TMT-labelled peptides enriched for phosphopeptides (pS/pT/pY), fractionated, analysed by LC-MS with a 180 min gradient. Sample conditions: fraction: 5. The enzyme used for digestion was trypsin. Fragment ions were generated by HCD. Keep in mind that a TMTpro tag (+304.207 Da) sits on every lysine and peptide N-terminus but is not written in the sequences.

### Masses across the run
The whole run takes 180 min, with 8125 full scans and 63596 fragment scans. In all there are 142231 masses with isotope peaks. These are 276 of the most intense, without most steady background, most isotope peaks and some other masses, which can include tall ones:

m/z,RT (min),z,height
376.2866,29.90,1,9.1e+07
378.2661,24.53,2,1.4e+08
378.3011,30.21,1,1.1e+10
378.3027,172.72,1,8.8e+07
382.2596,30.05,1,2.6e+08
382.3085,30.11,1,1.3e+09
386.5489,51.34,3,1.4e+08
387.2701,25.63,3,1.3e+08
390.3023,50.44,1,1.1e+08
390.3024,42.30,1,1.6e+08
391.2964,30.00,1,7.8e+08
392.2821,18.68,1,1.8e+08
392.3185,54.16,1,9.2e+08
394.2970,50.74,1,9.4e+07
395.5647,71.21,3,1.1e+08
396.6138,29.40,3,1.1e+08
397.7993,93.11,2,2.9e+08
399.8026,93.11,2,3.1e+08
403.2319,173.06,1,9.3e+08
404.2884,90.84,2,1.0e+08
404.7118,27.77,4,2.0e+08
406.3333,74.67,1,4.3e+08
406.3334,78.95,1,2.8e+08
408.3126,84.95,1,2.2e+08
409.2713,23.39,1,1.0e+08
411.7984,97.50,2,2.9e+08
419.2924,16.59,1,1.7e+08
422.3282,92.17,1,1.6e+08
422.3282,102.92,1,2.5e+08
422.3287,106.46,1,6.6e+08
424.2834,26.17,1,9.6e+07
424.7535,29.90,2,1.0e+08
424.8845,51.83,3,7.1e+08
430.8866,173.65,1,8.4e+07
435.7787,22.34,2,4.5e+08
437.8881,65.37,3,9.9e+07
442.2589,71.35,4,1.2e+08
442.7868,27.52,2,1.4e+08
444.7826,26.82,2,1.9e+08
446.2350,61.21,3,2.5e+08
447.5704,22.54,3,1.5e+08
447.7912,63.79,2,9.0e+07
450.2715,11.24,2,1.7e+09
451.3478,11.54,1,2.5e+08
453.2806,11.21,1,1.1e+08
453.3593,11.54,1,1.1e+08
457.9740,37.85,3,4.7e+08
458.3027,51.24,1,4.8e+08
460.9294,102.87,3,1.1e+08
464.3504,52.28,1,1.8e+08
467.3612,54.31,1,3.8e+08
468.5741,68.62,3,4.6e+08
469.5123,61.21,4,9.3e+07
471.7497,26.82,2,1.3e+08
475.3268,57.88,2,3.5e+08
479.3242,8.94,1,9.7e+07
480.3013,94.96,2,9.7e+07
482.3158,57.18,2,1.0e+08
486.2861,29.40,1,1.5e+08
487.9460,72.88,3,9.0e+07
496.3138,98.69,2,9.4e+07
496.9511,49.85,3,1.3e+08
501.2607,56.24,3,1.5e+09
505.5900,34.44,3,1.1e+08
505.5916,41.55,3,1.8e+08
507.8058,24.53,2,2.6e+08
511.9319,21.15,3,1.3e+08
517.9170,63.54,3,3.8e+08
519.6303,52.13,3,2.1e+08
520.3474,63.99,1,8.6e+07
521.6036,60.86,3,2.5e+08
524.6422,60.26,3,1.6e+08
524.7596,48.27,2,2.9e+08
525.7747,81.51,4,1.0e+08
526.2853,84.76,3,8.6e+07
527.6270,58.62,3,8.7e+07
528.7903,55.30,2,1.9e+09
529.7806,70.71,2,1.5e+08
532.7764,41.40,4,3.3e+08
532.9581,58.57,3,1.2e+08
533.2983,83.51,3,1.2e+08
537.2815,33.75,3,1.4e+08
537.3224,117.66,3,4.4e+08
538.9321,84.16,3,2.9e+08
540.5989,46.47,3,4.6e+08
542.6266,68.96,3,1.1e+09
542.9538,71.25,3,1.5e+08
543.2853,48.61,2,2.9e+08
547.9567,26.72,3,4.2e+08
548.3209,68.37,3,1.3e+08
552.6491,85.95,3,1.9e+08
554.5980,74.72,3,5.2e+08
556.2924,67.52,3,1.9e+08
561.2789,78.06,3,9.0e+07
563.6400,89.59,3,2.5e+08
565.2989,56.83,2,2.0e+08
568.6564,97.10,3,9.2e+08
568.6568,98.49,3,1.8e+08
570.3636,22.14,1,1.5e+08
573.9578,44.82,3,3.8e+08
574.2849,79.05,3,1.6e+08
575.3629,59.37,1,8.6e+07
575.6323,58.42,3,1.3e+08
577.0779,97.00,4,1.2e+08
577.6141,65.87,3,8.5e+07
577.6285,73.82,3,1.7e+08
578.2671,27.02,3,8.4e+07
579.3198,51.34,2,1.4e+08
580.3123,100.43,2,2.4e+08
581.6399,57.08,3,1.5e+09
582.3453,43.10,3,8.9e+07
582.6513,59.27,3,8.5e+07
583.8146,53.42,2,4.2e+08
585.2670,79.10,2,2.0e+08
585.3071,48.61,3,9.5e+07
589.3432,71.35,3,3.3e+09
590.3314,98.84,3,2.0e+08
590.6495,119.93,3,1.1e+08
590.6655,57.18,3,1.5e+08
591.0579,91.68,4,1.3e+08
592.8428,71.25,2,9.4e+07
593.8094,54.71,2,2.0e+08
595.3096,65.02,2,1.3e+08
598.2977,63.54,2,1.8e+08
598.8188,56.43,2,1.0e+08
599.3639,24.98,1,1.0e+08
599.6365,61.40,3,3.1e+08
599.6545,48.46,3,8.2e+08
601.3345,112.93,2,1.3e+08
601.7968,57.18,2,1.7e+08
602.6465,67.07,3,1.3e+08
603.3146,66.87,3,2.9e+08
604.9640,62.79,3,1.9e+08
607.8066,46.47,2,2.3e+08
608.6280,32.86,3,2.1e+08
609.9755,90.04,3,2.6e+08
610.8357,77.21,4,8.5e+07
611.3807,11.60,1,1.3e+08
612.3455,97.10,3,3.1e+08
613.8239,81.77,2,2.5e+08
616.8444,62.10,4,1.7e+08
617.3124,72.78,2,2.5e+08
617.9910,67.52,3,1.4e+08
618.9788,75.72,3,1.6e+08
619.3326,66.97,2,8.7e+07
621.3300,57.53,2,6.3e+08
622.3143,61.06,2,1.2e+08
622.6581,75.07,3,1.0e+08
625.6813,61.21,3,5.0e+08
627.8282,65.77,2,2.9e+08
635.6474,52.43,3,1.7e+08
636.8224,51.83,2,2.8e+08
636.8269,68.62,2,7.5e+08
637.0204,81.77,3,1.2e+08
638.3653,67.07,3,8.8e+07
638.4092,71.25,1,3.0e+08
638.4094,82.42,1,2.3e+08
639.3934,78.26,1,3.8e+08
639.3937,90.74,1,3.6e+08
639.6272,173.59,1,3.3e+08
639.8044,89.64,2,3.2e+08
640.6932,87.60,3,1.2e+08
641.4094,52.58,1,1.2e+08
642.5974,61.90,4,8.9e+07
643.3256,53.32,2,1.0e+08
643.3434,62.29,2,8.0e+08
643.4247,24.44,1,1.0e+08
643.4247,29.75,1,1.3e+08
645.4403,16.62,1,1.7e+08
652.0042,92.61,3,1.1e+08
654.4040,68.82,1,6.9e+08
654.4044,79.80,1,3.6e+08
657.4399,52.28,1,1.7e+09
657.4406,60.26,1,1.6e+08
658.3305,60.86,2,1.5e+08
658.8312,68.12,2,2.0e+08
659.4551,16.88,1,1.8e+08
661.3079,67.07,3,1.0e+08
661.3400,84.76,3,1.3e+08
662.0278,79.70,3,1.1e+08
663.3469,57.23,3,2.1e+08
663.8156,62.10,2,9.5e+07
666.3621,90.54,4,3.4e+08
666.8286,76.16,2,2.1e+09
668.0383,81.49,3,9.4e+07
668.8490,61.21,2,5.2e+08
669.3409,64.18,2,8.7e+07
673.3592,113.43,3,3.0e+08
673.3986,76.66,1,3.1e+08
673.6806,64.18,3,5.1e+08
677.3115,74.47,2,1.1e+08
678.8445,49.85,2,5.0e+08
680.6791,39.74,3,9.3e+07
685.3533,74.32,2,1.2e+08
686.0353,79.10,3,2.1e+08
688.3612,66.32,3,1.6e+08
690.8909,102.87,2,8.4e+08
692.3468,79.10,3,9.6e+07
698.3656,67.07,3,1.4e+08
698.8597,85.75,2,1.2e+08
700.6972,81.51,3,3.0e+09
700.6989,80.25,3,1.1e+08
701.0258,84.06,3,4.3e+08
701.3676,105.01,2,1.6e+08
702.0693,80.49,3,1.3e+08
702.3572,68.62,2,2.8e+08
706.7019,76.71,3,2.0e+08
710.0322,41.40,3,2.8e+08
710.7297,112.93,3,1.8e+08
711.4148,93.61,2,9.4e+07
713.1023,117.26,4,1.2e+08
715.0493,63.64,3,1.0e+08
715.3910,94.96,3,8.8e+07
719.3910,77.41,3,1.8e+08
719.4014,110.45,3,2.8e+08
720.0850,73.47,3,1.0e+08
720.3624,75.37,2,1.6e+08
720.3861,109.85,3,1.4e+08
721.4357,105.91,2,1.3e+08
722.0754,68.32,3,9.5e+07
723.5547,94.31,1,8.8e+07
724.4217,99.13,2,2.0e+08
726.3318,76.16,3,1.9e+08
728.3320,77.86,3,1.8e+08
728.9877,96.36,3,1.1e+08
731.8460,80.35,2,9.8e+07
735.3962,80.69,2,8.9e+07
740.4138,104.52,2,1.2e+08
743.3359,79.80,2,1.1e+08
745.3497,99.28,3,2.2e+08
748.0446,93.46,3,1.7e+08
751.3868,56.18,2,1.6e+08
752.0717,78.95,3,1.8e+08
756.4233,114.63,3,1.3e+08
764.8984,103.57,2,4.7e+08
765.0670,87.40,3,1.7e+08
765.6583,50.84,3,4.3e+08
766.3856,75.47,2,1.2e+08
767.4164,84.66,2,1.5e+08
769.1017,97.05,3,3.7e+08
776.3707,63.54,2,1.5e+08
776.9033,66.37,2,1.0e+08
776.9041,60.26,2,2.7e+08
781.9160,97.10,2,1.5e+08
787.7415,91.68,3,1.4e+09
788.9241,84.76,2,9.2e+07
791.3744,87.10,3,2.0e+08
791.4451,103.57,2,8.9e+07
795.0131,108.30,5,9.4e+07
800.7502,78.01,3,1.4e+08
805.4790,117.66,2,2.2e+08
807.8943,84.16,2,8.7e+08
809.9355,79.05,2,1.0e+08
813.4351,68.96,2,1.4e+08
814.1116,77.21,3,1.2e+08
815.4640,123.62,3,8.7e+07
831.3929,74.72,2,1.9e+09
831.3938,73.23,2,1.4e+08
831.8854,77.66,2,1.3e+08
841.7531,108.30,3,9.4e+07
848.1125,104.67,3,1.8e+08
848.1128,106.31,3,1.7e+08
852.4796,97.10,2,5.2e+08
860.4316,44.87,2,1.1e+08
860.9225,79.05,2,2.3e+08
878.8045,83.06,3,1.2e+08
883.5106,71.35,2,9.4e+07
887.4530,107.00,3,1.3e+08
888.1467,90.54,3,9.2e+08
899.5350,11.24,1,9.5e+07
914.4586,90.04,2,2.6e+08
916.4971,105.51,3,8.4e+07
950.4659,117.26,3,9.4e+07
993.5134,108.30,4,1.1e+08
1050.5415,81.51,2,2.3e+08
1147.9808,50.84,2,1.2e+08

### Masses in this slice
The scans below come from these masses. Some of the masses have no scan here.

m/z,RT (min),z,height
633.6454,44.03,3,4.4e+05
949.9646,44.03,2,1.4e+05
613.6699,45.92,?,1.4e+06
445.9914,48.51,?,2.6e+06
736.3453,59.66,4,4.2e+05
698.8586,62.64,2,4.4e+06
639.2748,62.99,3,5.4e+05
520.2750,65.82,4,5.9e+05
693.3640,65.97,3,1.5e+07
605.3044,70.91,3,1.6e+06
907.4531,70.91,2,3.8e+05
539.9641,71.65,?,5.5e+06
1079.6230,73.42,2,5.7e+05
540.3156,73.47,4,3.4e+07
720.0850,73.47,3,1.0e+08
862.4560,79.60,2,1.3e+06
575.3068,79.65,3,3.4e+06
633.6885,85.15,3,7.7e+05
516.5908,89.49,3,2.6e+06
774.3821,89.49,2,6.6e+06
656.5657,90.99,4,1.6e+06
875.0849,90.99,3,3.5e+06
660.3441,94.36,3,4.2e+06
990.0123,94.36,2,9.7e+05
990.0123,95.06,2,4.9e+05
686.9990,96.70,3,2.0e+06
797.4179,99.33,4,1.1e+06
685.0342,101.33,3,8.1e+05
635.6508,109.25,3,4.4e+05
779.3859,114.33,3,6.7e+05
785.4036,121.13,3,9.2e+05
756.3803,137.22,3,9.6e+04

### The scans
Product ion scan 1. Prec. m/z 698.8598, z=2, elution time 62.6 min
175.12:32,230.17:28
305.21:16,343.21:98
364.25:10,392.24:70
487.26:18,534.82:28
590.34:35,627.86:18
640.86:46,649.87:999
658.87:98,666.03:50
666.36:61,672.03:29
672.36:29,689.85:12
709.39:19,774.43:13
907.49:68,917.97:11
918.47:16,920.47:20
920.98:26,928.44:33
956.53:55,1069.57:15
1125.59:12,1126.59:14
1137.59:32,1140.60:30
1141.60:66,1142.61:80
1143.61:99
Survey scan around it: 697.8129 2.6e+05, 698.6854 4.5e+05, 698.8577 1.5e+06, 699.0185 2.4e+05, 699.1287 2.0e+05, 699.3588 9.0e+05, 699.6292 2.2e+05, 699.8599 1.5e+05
Peptide: SPTPSLS[Phospho]PAR
Probability: 95%
Fragment matches: {"175.12": "y1", "305.21": "tag ion", "343.21": "y3", "364.25": "a1", "392.24": "b1", "590.34": "b3", "649.87": "precursor-H3PO4^2", "689.85": "precursor-H2O^2", "709.39": "y7-H3PO4", "774.43": "b5", "907.49": "y9-H3PO4", "956.53": "b7-H3PO4"}

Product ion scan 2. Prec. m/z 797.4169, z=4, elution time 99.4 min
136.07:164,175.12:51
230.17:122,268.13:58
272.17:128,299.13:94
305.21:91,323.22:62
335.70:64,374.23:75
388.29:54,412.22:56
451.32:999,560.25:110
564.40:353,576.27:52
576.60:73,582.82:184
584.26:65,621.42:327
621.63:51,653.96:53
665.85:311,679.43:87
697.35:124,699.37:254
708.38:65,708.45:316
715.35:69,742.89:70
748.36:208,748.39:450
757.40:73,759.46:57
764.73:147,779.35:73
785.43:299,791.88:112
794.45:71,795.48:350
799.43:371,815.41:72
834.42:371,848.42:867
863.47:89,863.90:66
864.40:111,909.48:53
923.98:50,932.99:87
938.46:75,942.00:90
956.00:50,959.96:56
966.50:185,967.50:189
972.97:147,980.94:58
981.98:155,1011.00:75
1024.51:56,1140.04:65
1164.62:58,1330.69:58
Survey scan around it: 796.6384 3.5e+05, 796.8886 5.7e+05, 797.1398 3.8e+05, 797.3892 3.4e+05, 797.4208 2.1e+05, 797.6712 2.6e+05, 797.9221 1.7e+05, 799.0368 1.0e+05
Peptide: NTGVSSASRPS[Phospho]PGIPTSPSNLSSGLK
Probability: 80%
Fragment matches: {"299.13": "internal-PSN", "305.21": "tag ion", "412.22": "internal-PSNL", "451.32": "y1", "564.40": "y2", "582.82": "b9^2", "584.26": "internal-PTSPSN", "621.42": "y3", "665.85": "b11-H3PO4^2", "708.45": "y4", "742.89": "b13-H3PO4^2", "791.88": "b13^2", "794.45": "y13-NH3^2", "795.48": "y5", "799.43": "b14-H3PO4^2", "848.42": "b14^2", "938.46": "b16-H2O^2", "942.00": "b17-H3PO4^2", "981.98": "b17-H2O^2", "1140.04": "b20^2", "1164.62": "b9", "1330.69": "b11-H3PO4"}

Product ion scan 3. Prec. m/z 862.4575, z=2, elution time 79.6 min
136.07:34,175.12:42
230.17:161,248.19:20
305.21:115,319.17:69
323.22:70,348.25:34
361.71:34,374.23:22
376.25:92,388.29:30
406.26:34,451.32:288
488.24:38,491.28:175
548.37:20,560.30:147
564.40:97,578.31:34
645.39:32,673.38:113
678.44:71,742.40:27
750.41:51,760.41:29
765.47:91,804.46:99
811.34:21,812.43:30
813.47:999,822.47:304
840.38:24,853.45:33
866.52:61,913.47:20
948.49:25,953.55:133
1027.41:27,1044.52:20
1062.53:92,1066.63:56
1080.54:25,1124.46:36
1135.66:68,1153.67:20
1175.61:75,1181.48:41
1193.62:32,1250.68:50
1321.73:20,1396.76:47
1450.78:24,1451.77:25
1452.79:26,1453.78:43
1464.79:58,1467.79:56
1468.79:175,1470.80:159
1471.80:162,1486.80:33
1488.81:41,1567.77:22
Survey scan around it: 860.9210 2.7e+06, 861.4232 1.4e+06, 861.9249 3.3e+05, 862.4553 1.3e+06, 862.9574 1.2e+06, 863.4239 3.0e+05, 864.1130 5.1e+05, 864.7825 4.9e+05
Peptide: ADS[Phospho]ISTSNIK
Probability: 99%
Fragment matches: {"305.21": "tag ion", "348.25": "a1", "376.25": "b1", "451.32": "y1", "491.28": "b2", "560.30": "b3-H3PO4", "564.40": "y2", "673.38": "b4-H3PO4", "678.44": "y3", "760.41": "b5-H3PO4", "765.47": "y4", "813.47": "precursor-H3PO4^2", "840.38": "b5-H2O", "853.45": "precursor-H2O^2", "866.52": "y5", "948.49": "b7-H3PO4", "953.55": "y6", "1062.53": "b8-H3PO4", "1066.63": "y7", "1135.66": "y8-H3PO4", "1175.61": "b9-H3PO4", "1250.68": "y9-H3PO4"}

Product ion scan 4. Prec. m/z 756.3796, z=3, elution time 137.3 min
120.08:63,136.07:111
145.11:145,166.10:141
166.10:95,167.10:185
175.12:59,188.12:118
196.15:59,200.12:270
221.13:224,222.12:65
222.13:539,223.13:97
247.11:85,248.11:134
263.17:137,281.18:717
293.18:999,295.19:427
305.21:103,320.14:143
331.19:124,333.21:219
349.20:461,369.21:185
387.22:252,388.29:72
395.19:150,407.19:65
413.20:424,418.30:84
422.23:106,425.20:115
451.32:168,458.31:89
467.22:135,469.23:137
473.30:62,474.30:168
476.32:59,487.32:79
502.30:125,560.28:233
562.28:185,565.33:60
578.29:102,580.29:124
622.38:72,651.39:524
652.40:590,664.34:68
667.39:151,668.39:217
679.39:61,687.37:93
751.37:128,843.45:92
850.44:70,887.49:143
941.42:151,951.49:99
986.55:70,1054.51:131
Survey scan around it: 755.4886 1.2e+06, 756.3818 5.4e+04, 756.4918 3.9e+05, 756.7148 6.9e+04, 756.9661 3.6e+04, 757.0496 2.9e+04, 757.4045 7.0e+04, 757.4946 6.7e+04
Peptide: LS[Phospho]PGSDIYVTVSSM[Oxidation]ALAR
Probability: 85%
Fragment matches: {"136.07": "imm(Y)", "175.12": "y1", "305.21": "tag ion", "418.30": "b1", "487.32": "b2-H3PO4", "664.34": "y6", "687.37": "y7-CH4SO", "751.37": "y7", "843.45": "b6-H3PO4", "850.44": "y8", "887.49": "y9-CH4SO", "941.42": "b6", "951.49": "y9", "986.55": "y10-CH4SO", "1054.51": "b7"}

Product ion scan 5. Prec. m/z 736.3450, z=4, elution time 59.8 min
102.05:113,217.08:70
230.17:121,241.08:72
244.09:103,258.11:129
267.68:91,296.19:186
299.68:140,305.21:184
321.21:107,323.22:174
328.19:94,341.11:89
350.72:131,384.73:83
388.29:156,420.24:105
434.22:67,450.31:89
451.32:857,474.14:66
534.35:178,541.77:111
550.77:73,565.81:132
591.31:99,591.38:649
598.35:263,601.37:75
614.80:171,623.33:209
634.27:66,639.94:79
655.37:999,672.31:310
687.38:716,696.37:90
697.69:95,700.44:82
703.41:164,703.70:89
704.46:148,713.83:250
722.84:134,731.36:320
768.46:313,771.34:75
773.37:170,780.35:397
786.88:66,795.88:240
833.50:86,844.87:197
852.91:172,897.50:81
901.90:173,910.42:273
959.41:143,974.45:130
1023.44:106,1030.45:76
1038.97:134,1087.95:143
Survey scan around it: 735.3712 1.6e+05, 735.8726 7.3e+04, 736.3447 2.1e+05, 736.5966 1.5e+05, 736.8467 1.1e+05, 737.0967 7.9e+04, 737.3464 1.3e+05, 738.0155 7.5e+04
Peptide: RAS[Phospho]VSTNQDTDENDQELGM[Oxidation]K
Probability: 75%
Alternatives: RASVS[Phospho]TNQDTDENDQELGM[Oxidation]K, 10%; RASVST[Phospho]NQDTDENDQELGM[Oxidation]K, 5%
The doubt is over which residue is modified.
Fragment matches for the leading candidate: {"102.05": "imm(E)", "217.08": "internal-DT", "244.09": "internal-QD", "258.11": "internal-QE", "267.68": "y2-CH4SO^2", "296.19": "y3-CH4SO^2", "299.68": "y2^2", "305.21": "tag ion", "328.19": "y3^2", "350.72": "b4-H3PO4^2", "384.73": "y4^2", "434.22": "b5-H2O^2", "451.32": "y1", "474.14": "internal-DEND", "534.35": "y2-CH4SO", "541.77": "b7-H2O^2", "550.77": "b7^2", "565.81": "b8-H3PO4^2", "591.38": "y3-CH4SO", "598.35": "y2", "601.37": "b3-H3PO4", "614.80": "b8^2", "623.33": "b9-H3PO4^2", "655.37": "y3", "672.31": "b9^2", "700.44": "b4-H3PO4", "704.46": "y4-CH4SO", "713.83": "b10-H2O^2", "722.84": "b10^2", "731.36": "b11-H3PO4^2", "768.46": "y4", "771.34": "b11-H2O^2", "780.35": "b11^2", "795.88": "b12-H3PO4^2", "833.50": "y5-CH4SO", "844.87": "b12^2", "852.91": "b13-H3PO4^2", "897.50": "y5", "901.90": "b13^2", "910.42": "b14-H3PO4^2", "959.41": "b14^2", "974.45": "b15-H3PO4^2", "1023.44": "b15^2", "1038.97": "b16-H3PO4^2", "1087.95": "b16^2"}

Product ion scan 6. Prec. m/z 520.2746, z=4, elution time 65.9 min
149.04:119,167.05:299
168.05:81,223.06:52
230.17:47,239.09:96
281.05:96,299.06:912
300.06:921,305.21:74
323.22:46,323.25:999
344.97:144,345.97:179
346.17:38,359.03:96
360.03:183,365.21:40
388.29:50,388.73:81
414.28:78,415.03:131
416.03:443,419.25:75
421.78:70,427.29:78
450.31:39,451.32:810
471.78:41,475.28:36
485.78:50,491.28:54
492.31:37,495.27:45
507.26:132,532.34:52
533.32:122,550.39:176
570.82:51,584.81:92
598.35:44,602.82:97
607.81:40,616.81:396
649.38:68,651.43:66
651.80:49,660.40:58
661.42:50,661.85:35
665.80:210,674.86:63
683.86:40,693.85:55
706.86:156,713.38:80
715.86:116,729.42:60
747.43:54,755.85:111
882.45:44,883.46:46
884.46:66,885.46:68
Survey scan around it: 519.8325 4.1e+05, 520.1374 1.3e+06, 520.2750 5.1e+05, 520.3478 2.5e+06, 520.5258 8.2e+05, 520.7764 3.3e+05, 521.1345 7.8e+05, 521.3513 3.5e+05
Peptide: none found

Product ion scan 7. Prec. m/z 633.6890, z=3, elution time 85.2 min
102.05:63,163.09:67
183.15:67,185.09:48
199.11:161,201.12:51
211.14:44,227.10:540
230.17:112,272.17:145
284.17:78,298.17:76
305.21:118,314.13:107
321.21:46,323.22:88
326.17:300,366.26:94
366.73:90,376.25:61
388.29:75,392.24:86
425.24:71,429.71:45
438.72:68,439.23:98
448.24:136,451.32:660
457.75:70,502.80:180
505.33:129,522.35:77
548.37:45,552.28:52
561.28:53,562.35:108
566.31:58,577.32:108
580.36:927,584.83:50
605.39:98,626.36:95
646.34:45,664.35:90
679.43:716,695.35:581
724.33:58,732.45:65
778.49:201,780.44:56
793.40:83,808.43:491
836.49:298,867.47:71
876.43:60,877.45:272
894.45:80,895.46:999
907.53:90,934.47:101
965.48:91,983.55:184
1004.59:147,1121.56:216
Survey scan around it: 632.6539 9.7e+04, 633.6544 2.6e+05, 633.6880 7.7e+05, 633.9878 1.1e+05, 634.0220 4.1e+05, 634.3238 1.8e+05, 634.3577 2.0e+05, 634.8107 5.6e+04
Peptide: SSSELSPEVVEK
Probability: 99%
Fragment matches: {"102.05": "imm(E)", "185.09": "internal-SP", "199.11": "internal-PE-CO", "201.12": "internal-LS", "227.10": "internal-PE", "298.17": "internal-LSP", "305.21": "tag ion", "314.13": "internal-SPE", "326.17": "internal-PEV", "392.24": "b1", "425.24": "internal-PEVV", "451.32": "y1", "502.80": "y6^2", "562.35": "y2-H2O", "566.31": "b3", "580.36": "y2", "679.43": "y3", "695.35": "b4", "778.49": "y4", "780.44": "a5", "808.43": "b5", "867.47": "a6", "877.45": "b6-H2O", "895.46": "b6", "907.53": "y5", "1004.59": "y6", "1121.56": "b8"}

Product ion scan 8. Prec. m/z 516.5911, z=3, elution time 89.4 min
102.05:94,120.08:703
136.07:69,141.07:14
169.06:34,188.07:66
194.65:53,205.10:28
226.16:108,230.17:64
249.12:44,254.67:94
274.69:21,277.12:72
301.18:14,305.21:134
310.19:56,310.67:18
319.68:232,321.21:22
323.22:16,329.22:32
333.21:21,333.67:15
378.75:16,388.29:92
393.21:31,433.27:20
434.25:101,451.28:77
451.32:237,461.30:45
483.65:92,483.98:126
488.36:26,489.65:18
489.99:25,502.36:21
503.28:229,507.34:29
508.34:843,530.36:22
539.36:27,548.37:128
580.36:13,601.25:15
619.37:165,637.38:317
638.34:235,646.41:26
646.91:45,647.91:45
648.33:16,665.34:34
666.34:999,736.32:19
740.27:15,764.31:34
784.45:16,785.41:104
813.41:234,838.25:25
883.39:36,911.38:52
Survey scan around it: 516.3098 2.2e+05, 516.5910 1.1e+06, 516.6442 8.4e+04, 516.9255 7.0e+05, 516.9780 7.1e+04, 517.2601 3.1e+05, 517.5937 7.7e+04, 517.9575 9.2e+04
Peptide: ES[Phospho]YFEGK
Probability: 99%
Fragment matches: {"102.05": "imm(E)", "120.08": "imm(F)", "136.07": "imm(Y)", "226.16": "y1^2", "249.12": "internal-FE-CO", "254.67": "y2^2", "277.12": "internal-FE", "305.21": "tag ion", "310.19": "y3-H2O^2", "434.25": "b1", "451.32": "y1", "503.28": "b2-H3PO4", "508.34": "y2", "601.25": "b2", "619.37": "y3-H2O", "637.38": "y3", "666.34": "b3-H3PO4", "736.32": "a3", "764.31": "b3", "784.45": "y4", "813.41": "b4-H3PO4", "883.39": "a4", "911.38": "b4"}

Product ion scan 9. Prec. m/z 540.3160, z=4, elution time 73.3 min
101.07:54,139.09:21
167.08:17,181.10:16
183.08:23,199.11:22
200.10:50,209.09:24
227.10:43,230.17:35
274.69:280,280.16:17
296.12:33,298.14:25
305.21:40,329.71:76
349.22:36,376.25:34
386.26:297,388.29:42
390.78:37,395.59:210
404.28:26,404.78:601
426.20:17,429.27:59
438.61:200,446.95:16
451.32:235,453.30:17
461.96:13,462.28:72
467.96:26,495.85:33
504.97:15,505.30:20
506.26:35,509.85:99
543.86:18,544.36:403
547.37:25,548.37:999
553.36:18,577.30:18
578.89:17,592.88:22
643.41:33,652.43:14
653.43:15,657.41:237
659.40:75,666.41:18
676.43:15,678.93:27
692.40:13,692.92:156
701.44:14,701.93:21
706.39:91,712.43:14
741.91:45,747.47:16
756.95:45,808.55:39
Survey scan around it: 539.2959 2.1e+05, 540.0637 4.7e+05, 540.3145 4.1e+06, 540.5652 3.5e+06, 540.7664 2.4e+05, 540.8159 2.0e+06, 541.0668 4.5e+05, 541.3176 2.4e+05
Peptide: AKPLS[Phospho]PEAQPK
Probability: 98%
Fragment matches: {"101.07": "imm(Q)", "199.11": "internal-PE-CO", "200.10": "internal-AQ", "209.09": "internal-PE-H2O", "227.10": "internal-PE", "274.69": "y2^2", "298.14": "internal-PEA", "305.21": "tag ion", "376.25": "b1", "404.78": "b2^2", "426.20": "internal-PEAQ", "451.32": "y1", "453.30": "b3^2", "509.85": "b4^2", "544.36": "b5-H3PO4^2", "548.37": "y2", "592.88": "b6-H3PO4^2", "657.41": "b7-H3PO4^2", "659.40": "y3-NH3", "676.43": "y3", "692.92": "b8-H3PO4^2", "706.39": "b7^2", "741.91": "b8^2", "747.47": "y4", "756.95": "b9-H3PO4^2", "808.55": "b2"}

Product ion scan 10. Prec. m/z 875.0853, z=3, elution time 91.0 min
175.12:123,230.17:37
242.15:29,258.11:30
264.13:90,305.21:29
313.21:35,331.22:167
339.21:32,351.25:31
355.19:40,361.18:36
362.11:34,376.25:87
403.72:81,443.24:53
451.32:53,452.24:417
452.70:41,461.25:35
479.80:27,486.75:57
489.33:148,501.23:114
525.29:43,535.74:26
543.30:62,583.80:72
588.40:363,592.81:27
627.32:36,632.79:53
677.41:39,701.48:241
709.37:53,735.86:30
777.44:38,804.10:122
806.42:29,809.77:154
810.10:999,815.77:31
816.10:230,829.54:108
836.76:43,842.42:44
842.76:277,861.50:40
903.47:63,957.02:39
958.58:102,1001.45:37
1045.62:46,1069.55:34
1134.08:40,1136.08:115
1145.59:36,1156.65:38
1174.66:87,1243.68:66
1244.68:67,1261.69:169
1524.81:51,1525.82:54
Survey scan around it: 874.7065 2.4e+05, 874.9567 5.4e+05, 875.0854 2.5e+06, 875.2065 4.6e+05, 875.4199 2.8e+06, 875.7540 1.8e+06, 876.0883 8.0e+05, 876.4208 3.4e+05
Peptide: ALVIQESESPPS[Phospho]PPPS[Phospho]PDRR
Probability: 99%
Fragment matches: {"175.12": "y1", "242.15": "internal-IQ", "258.11": "internal-QE", "305.21": "tag ion", "313.21": "y2-H2O", "331.22": "y2", "355.19": "y6-H3PO4^2", "362.11": "internal-PPS[Phospho]", "376.25": "b1", "403.72": "y7-H3PO4^2", "452.24": "y8-H3PO4^2", "452.70": "y7^2", "489.33": "b2", "501.23": "y8^2", "525.29": "y4-H2O", "535.74": "y9-H3PO4^2", "543.30": "y4", "588.40": "b3", "632.79": "y11-H3PO4^2", "701.48": "b4", "709.37": "y6-H3PO4", "806.42": "y7-H3PO4", "829.54": "b5", "842.42": "precursor-H3PO4^3", "903.47": "y8-H3PO4", "958.58": "b6", "1001.45": "y8", "1045.62": "b7", "1156.65": "b8-H2O", "1174.66": "b8", "1243.68": "b9-H2O", "1244.68": "b9-H2O+i", "1261.69": "b9", "1524.81": "b12-H3PO4", "1525.82": "b12-H3PO4+i"}

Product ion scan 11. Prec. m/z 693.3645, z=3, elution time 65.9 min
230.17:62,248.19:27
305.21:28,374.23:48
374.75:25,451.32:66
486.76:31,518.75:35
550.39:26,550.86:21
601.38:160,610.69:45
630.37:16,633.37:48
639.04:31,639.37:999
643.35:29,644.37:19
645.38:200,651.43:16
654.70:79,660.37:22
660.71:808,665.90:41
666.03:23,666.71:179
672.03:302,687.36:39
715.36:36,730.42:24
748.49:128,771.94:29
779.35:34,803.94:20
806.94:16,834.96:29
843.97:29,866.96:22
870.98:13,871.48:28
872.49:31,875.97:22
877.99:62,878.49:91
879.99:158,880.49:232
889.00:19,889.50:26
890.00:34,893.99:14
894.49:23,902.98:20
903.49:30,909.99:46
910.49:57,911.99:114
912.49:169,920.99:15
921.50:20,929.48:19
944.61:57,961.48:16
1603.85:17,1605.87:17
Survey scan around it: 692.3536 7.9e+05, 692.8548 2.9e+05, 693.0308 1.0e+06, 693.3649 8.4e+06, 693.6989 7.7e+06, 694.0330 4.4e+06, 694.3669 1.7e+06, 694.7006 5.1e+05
Peptide: S[Phospho]M[Oxidation]EETRPVPTVK
Probability: 99%
Fragment matches: {"305.21": "tag ion", "374.75": "y4^2", "451.32": "y1", "518.75": "b6-H3PO4^2", "550.39": "y2", "550.86": "y7^2", "601.38": "y8^2", "651.43": "y3", "660.71": "precursor-H3PO4^3", "665.90": "y9^2", "672.03": "precursor-CH4SO^3", "687.36": "precursor-H2O^3", "730.42": "y10^2", "748.49": "y4", "771.94": "y11-CH4SO^2", "779.35": "b4-H3PO4", "803.94": "y11^2", "944.61": "y6"}

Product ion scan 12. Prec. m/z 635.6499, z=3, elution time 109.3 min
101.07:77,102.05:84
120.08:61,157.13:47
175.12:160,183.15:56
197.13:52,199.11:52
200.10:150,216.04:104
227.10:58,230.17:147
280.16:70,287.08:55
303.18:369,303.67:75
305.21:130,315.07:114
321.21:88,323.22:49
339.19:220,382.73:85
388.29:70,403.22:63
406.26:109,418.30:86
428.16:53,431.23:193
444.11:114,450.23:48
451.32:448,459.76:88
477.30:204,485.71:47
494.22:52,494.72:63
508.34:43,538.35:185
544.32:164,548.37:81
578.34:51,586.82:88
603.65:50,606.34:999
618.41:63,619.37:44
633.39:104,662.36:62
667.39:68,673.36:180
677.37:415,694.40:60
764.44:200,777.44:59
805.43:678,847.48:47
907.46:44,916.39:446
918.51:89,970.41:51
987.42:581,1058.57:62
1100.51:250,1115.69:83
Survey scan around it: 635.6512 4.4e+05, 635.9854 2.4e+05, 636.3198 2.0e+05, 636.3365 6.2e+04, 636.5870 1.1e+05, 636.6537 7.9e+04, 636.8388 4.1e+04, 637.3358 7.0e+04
Peptide: TAEAQLAY[Phospho]ELQGAR
Probability: 99%
Fragment matches: {"101.07": "imm(Q)", "102.05": "imm(E)", "175.12": "y1", "200.10": "internal-AQ", "216.04": "imm(Y(ph))", "287.08": "internal-AY[Phospho]-CO", "303.18": "y3", "305.21": "tag ion", "315.07": "internal-AY[Phospho]", "406.26": "b1", "428.16": "internal-LAY[Phospho]", "431.23": "y4", "444.11": "internal-AY[Phospho]E", "477.30": "b2", "494.22": "y8^2", "494.72": "y8^2+i", "544.32": "y5", "578.34": "a3", "606.34": "b3", "673.36": "y6", "677.37": "b4", "777.44": "a5", "805.43": "b5", "916.39": "y7", "918.51": "b6", "987.42": "y8", "1100.51": "y9"}

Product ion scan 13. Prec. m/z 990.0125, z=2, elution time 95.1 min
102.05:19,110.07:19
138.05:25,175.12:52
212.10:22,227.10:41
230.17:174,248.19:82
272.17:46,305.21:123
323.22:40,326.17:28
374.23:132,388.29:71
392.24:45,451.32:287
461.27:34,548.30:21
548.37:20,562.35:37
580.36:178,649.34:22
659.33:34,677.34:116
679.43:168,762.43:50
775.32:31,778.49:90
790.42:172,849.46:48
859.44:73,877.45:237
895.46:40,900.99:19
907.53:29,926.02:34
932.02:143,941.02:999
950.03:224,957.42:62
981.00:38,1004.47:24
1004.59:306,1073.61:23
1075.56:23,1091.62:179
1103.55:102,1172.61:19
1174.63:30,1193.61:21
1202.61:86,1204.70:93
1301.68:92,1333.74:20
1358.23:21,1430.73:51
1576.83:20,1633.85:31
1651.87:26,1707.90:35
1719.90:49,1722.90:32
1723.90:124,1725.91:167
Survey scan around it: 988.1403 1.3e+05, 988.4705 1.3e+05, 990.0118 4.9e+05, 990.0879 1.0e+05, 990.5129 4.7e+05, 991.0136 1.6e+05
Peptide: SS[Phospho]SELSPEVVEK
Probability: 50%
Alternatives: SSS[Phospho]ELSPEVVEK, 35%; S[Phospho]SSELSPEVVEK, 15%
The doubt is over which residue is modified.
Fragment matches for the leading candidate: {"102.05": "imm(E)", "227.10": "internal-PE", "305.21": "tag ion", "326.17": "internal-PEV", "392.24": "b1", "451.32": "y1", "461.27": "b2-H3PO4", "548.30": "b3-H3PO4", "562.35": "y2-H2O", "580.36": "y2", "677.34": "b4-H3PO4", "679.43": "y3", "775.32": "b4", "778.49": "y4", "790.42": "b5-H3PO4", "877.45": "b6-H3PO4", "907.53": "y5", "941.02": "precursor-H3PO4^2", "957.42": "b6-H2O", "981.00": "precursor-H2O^2", "1004.59": "y6", "1073.61": "y7-H2O", "1091.62": "y7", "1103.55": "b8-H3PO4", "1202.61": "b9-H3PO4", "1204.70": "y8", "1301.68": "b10-H3PO4", "1333.74": "y9", "1430.73": "b11-H3PO4"}

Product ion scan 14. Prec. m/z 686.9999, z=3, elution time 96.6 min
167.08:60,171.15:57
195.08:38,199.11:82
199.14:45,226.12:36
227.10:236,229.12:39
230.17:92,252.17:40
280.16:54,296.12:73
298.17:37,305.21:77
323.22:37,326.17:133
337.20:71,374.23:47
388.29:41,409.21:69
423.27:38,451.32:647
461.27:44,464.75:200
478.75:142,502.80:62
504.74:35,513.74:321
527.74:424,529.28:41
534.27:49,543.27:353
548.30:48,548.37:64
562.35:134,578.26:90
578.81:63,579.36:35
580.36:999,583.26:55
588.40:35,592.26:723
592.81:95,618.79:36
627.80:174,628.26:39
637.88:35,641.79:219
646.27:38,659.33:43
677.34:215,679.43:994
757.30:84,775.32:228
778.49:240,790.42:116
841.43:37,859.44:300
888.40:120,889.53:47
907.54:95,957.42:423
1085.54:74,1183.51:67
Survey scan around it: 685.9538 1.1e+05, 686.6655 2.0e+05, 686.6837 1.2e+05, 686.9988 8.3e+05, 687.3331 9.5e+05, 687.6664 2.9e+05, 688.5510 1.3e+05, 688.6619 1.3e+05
Compared with scan 7, the neutral mass is about 159.93 Da heavier. Shared peaks include scan 7's y1, y2, y3, y4, y5 and y6^2.
Peptide: S[Phospho]SSELS[Phospho]PEVVEK
Probability: 85%
Alternatives: SS[Phospho]SELS[Phospho]PEVVEK, 10%
The doubt is over which residue is modified.
Fragment matches for the leading candidate: {"171.15": "internal-VV-CO", "199.11": "internal-PE-CO", "199.14": "internal-VV", "227.10": "internal-PE", "229.12": "internal-EV", "305.21": "tag ion", "326.17": "internal-PEV", "451.32": "y1", "461.27": "b2-H3PO4", "502.80": "y6^2", "548.30": "b3-H3PO4", "562.35": "y2-H2O", "580.36": "y2", "628.26": "b3-H2O", "646.27": "b3", "677.34": "b4-H3PO4", "679.43": "y3", "757.30": "b4-H2O", "775.32": "b4", "778.49": "y4", "790.42": "b5-H3PO4", "888.40": "b5", "889.53": "y5-H2O", "907.54": "y5", "957.42": "b6-H3PO4", "1183.51": "b8-H3PO4"}

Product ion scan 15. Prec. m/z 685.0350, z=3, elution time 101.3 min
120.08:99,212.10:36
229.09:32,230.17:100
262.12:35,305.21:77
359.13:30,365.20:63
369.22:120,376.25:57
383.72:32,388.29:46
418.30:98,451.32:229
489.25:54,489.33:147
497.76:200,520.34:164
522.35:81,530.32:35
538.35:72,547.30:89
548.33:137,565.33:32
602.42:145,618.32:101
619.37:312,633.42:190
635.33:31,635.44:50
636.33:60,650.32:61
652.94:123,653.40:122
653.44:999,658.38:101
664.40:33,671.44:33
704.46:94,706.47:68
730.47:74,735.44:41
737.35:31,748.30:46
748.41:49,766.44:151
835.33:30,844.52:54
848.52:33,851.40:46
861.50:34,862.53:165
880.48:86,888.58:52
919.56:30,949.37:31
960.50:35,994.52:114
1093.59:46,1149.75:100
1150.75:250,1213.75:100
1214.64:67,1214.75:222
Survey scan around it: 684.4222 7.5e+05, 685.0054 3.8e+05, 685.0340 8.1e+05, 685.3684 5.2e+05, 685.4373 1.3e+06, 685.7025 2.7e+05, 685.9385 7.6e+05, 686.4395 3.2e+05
Peptide: ATAAFNNVGTAIS[Phospho]K
Probability: 99%
Fragment matches: {"120.08": "imm(F)", "305.21": "tag ion", "376.25": "b1", "451.32": "y1", "520.34": "a3", "530.32": "b3-H2O", "548.33": "b3", "618.32": "y2", "619.37": "b4", "633.42": "y3-H3PO4", "635.33": "y9-H2O^2", "704.46": "y4-H3PO4", "766.44": "b5", "862.53": "y6-H3PO4", "880.48": "b6", "960.50": "y6", "994.52": "b7", "1093.59": "b8"}

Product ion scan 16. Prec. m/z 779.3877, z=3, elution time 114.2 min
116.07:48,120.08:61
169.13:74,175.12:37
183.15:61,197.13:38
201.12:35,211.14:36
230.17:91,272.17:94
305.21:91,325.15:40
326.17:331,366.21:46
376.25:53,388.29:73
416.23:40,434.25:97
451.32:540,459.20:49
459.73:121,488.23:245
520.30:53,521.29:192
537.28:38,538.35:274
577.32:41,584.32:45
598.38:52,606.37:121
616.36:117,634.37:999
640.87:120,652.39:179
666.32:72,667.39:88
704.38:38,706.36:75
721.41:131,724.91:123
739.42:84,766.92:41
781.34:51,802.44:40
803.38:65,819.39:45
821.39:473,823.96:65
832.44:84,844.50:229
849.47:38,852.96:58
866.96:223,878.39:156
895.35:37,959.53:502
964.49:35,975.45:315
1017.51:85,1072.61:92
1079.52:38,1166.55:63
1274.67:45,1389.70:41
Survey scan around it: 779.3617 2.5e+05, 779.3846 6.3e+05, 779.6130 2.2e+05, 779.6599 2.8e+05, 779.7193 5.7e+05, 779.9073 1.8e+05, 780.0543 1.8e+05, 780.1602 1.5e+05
Peptide: ESLPLDLSDDQS[Phospho]NSK
Probability: 99%
Fragment matches: {"183.15": "internal-LP-CO", "201.12": "internal-SL", "211.14": "internal-LP", "305.21": "tag ion", "326.17": "internal-PLD", "434.25": "b1", "451.32": "y1", "521.29": "b2", "538.35": "y2", "606.37": "a3", "616.36": "b3-H2O", "634.37": "b3", "652.39": "y3", "721.41": "y4-H3PO4", "819.39": "y4", "844.50": "b5", "849.47": "y5-H3PO4", "959.53": "b6", "964.49": "y6-H3PO4", "1072.61": "b7", "1079.52": "y7-H3PO4", "1166.55": "y8-H3PO4", "1274.67": "b9", "1389.70": "b10"}

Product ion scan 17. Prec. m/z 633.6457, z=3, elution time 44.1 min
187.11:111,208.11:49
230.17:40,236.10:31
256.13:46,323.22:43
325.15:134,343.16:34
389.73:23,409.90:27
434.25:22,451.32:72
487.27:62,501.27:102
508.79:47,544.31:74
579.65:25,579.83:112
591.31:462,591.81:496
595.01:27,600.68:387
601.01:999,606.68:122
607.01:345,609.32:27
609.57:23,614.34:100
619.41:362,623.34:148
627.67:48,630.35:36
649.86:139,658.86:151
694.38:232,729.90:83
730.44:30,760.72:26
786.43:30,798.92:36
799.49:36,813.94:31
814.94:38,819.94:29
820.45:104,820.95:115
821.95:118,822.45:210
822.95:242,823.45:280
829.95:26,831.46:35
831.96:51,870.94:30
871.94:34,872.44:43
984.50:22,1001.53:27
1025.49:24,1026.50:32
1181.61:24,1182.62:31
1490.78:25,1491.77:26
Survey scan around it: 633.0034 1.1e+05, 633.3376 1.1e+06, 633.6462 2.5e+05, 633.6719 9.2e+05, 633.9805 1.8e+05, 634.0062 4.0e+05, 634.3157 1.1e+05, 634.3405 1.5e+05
Peptide: RPAASSAAAASAAASS[Phospho]PA
Probability: 85%
Alternatives: RPAASSAAAASAAAS[Phospho]SPA, 10%
The doubt is over which residue is modified.
Fragment matches for the leading candidate: {"187.11": "y2", "256.13": "y3-H3PO4", "343.16": "y4-H3PO4", "508.79": "b8^2", "544.31": "b9^2", "579.83": "b10^2", "614.34": "b11-H2O^2", "623.34": "b11^2", "649.86": "b12-H2O^2", "658.86": "b12^2", "694.38": "b13^2", "729.90": "b14^2"}

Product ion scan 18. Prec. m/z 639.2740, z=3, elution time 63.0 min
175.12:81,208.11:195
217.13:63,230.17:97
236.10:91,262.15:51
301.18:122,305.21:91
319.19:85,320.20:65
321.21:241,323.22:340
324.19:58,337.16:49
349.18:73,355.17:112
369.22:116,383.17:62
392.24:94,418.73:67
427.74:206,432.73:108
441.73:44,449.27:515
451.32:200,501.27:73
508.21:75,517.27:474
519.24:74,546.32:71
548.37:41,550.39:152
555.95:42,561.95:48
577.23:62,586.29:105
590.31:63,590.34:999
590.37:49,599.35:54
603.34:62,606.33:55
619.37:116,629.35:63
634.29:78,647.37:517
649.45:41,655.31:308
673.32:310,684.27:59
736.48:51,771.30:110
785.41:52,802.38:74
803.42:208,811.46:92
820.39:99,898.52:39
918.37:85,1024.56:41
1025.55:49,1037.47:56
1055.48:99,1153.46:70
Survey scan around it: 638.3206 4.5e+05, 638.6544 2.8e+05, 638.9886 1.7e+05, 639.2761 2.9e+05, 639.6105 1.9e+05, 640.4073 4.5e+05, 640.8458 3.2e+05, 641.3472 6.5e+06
Peptide: SGPTSS[Phospho]PFSS[Phospho]PASSR
Probability: 80%
Alternatives: SGPTS[Phospho]SPFSS[Phospho]PASSR, 15%
The doubt is over which residue is modified.
Fragment matches for the leading candidate: {"175.12": "y1", "262.15": "y2", "305.21": "tag ion", "337.16": "y7-H3PO4^2", "349.18": "y3", "392.24": "b1", "449.27": "b2", "508.21": "y9^2", "517.27": "y5", "546.32": "b3", "586.29": "y6-H3PO4", "619.37": "a4", "629.35": "b4-H2O", "647.37": "b4", "673.32": "y7-H3PO4", "684.27": "y6", "771.30": "y7", "803.42": "b6-H3PO4", "820.39": "y8-H3PO4", "918.37": "y8"}

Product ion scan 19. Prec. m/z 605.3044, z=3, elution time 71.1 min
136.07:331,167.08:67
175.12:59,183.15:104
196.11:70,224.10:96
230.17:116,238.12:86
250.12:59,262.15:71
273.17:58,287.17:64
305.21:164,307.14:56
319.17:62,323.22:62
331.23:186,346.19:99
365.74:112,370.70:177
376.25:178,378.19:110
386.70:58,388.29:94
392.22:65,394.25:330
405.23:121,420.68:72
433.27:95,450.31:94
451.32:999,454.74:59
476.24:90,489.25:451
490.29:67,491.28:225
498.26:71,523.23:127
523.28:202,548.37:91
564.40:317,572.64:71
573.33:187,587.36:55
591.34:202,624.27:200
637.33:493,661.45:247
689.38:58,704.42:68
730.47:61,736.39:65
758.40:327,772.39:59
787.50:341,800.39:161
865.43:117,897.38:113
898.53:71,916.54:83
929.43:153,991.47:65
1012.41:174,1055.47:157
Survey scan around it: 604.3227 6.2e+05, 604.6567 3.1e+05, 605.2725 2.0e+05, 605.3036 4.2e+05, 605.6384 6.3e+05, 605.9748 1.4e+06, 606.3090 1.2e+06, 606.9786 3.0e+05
Peptide: AM[Oxidation]NYEGS[Phospho]PIK
Probability: 99%
Fragment matches: {"136.07": "imm(Y)", "305.21": "tag ion", "331.23": "y3^2", "365.74": "y4-H3PO4^2", "376.25": "b1", "394.25": "y5-H3PO4^2", "451.32": "y1", "523.28": "b2", "564.40": "y2", "572.64": "precursor-H3PO4^3", "573.33": "b3-CH4SO", "637.33": "b3", "661.45": "y3", "730.47": "y4-H3PO4", "736.39": "b4-CH4SO", "772.39": "a4", "787.50": "y5-H3PO4", "800.39": "b4", "865.43": "b5-CH4SO", "916.54": "y6-H3PO4", "929.43": "b5", "1055.47": "b7-H3PO4"}

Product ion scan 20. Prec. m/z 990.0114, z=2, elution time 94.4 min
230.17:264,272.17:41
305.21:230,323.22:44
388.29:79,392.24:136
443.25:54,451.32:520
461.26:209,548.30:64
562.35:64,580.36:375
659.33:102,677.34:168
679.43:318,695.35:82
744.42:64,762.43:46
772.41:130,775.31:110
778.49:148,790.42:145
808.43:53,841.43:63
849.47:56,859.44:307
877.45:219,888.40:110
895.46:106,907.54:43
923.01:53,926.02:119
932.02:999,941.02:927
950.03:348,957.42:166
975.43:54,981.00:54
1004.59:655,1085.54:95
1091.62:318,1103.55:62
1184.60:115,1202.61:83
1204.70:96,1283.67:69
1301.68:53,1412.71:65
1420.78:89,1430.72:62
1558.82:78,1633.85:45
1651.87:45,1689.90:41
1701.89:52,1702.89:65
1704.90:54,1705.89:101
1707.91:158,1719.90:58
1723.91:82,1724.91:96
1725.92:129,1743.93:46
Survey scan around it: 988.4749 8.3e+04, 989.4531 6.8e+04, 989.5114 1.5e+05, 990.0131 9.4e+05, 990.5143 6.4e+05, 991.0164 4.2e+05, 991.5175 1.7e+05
Relative to scan 14, the neutral mass is about 79.97 Da lighter. Recurring here: that scan's b4, b5, y1, y2, y3, y4 and y5.
Peptide: SS[Phospho]SELSPEVVEK
Probability: 90%
Alternatives: SSS[Phospho]ELSPEVVEK, 5%
The doubt is over which residue is modified.
Fragment matches for the leading candidate: {"305.21": "tag ion", "392.24": "b1", "451.32": "y1", "461.26": "b2-H3PO4", "548.30": "b3-H3PO4", "562.35": "y2-H2O", "580.36": "y2", "677.34": "b4-H3PO4", "679.43": "y3", "775.31": "b4", "778.49": "y4", "790.42": "b5-H3PO4", "877.45": "b6-H3PO4", "888.40": "b5", "907.54": "y5", "941.02": "precursor-H3PO4^2", "957.42": "b6-H2O", "975.43": "b6", "981.00": "precursor-H2O^2", "1004.59": "y6", "1091.62": "y7", "1103.55": "b8-H3PO4", "1202.61": "b9-H3PO4", "1204.70": "y8", "1301.68": "b10-H3PO4", "1420.78": "y10", "1430.72": "b11-H3PO4"}

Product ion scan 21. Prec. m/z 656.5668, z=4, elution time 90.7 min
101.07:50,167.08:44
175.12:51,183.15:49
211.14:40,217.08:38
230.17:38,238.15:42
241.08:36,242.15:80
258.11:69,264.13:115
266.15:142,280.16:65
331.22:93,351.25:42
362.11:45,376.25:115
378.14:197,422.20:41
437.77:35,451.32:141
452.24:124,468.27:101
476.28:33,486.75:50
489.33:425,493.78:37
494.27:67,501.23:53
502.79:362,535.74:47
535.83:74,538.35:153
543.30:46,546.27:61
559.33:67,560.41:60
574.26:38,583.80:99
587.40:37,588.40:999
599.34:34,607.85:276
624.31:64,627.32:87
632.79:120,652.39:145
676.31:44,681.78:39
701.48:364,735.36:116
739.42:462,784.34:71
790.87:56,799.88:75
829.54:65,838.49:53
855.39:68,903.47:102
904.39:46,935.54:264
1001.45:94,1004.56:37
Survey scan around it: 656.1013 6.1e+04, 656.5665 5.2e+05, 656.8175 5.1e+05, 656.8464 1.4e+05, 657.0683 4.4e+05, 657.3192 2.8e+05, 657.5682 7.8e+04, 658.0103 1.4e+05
Same neutral mass as scan 10, in a different charge state and at about the same time. Shared peaks include scan 10's b3, b4, b5, y1, y2, y4, y8 and y8^2.
Peptide: ALVIQESESPPS[Phospho]PPPS[Phospho]PDRR
Probability: 99%
Fragment matches: {"101.07": "imm(Q)", "175.12": "y1", "217.08": "internal-ES", "242.15": "internal-IQ", "258.11": "internal-QE", "331.22": "y2", "362.11": "internal-PPS[Phospho]", "376.25": "b1", "452.24": "y8-H3PO4^2", "489.33": "b2", "501.23": "y8^2", "535.74": "y9-H3PO4^2", "543.30": "y4", "560.41": "a3", "588.40": "b3", "632.79": "y11-H3PO4^2", "676.31": "y12-H3PO4^2", "681.78": "y11^2", "701.48": "b4", "784.34": "y14-H3PO4^2", "829.54": "b5", "903.47": "y8-H3PO4", "1001.45": "y8"}

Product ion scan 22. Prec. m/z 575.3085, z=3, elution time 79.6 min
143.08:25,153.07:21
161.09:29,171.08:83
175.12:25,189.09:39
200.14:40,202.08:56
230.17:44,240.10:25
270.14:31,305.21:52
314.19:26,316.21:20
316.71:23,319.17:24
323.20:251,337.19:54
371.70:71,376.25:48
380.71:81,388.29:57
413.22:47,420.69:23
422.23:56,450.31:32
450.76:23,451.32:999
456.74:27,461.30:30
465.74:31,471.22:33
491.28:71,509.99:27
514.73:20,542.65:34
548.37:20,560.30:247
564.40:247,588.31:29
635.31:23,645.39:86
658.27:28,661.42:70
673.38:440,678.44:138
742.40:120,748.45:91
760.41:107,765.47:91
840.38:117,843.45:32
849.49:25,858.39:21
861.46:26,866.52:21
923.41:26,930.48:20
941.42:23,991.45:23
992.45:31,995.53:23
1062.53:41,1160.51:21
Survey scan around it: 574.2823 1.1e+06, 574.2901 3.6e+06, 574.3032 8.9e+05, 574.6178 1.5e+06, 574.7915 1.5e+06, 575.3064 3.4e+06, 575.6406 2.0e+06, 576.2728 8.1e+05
The same neutral mass as scan 3, in a different charge state and at about the same time. Shared peaks include scan 3's b1, b2, y1, y2, y3, y4 and y5.
Peptide: ADS[Phospho]ISTSNIK
Probability: 99%
Fragment matches: {"161.09": "internal-ST-CO", "171.08": "internal-ST-H2O", "189.09": "internal-ST", "202.08": "internal-SN", "305.21": "tag ion", "376.25": "b1", "451.32": "y1", "491.28": "b2", "542.65": "precursor-H3PO4^3", "560.30": "b3-H3PO4", "564.40": "y2", "658.27": "b3", "661.42": "y3-NH3", "673.38": "b4-H3PO4", "678.44": "y3", "748.45": "y4-NH3", "760.41": "b5-H3PO4", "765.47": "y4", "840.38": "b5-H2O", "849.49": "y5-NH3", "858.39": "b5", "861.46": "b6-H3PO4", "866.52": "y5", "941.42": "b6-H2O", "1062.53": "b8-H3PO4", "1160.51": "b8"}

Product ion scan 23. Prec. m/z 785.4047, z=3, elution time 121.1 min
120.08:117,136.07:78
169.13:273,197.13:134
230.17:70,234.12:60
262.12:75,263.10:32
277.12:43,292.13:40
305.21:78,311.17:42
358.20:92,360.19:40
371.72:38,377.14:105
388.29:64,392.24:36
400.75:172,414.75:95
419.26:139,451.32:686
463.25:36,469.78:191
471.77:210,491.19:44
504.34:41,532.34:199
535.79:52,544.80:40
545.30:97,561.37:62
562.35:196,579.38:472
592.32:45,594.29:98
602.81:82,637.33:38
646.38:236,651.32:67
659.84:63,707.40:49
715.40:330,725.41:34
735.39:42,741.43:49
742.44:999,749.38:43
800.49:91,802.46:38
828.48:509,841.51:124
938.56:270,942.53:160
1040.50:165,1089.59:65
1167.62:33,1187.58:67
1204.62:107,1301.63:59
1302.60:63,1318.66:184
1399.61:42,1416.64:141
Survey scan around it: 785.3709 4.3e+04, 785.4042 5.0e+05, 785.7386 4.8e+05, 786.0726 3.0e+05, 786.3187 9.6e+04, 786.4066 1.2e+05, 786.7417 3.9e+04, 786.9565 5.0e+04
Peptide: NINS[Phospho]INFDNPVYQK
Probability: 99%
Fragment matches: {"120.08": "imm(F)", "136.07": "imm(Y)", "169.13": "internal-PV-CO", "197.13": "internal-PV", "234.12": "internal-NF-CO", "262.12": "internal-NF", "263.10": "internal-FD", "292.13": "internal-YQ", "305.21": "tag ion", "311.17": "internal-NPV", "360.19": "internal-PVY", "371.72": "y3^2", "377.14": "internal-NFD", "419.26": "b1", "451.32": "y1", "469.78": "y5^2", "491.19": "internal-NFDN", "504.34": "a2", "532.34": "b2", "561.37": "y2-H2O", "562.35": "y2-NH3", "579.38": "y2", "646.38": "b3", "715.40": "b4-H3PO4", "725.41": "y3-NH3", "742.44": "y3", "828.48": "b5-H3PO4", "841.51": "y4", "938.56": "y5", "942.53": "b6-H3PO4", "1040.50": "b6", "1089.59": "b7-H3PO4", "1167.62": "y7", "1187.58": "b7", "1204.62": "b8-H3PO4", "1302.60": "b8", "1318.66": "b9-H3PO4", "1399.61": "b9-NH3", "1416.64": "b9"}

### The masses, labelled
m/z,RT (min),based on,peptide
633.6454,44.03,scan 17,RPAASSAAAASAAASS[Phospho]PA (site uncertain)
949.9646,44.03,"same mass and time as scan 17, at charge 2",RPAASSAAAASAAASS[Phospho]PA (site uncertain)
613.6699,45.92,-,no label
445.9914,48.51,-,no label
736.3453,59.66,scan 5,RAS[Phospho]VSTNQDTDENDQELGM[Oxidation]K (site uncertain)
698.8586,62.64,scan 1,SPTPSLS[Phospho]PAR
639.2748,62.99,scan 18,SGPTSS[Phospho]PFSS[Phospho]PASSR (site uncertain)
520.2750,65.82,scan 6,no label
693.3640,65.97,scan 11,S[Phospho]M[Oxidation]EETRPVPTVK
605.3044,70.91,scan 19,AM[Oxidation]NYEGS[Phospho]PIK
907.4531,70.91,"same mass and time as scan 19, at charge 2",AM[Oxidation]NYEGS[Phospho]PIK
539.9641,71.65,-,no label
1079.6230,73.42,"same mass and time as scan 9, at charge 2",AKPLS[Phospho]PEAQPK
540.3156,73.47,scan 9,AKPLS[Phospho]PEAQPK
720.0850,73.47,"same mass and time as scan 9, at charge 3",AKPLS[Phospho]PEAQPK
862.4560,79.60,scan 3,ADS[Phospho]ISTSNIK
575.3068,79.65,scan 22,ADS[Phospho]ISTSNIK
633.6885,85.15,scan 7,SSSELSPEVVEK
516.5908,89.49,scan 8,ES[Phospho]YFEGK
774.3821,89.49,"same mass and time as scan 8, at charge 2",ES[Phospho]YFEGK
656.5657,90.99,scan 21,ALVIQESESPPS[Phospho]PPPS[Phospho]PDRR
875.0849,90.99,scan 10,ALVIQESESPPS[Phospho]PPPS[Phospho]PDRR
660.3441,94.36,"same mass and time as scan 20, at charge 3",SS[Phospho]SELSPEVVEK (site uncertain)
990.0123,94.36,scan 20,SS[Phospho]SELSPEVVEK (site uncertain)
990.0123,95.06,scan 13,SS[Phospho]SELSPEVVEK (site uncertain)
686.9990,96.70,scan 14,S[Phospho]SSELS[Phospho]PEVVEK (site uncertain)
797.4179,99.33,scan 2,NTGVSSASRPS[Phospho]PGIPTSPSNLSSGLK (uncertain)
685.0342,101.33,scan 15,ATAAFNNVGTAIS[Phospho]K
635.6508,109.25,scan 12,TAEAQLAY[Phospho]ELQGAR
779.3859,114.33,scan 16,ESLPLDLSDDQS[Phospho]NSK
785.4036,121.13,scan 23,NINS[Phospho]INFDNPVYQK
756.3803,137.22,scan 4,LS[Phospho]PGSDIYVTVSSM[Oxidation]ALAR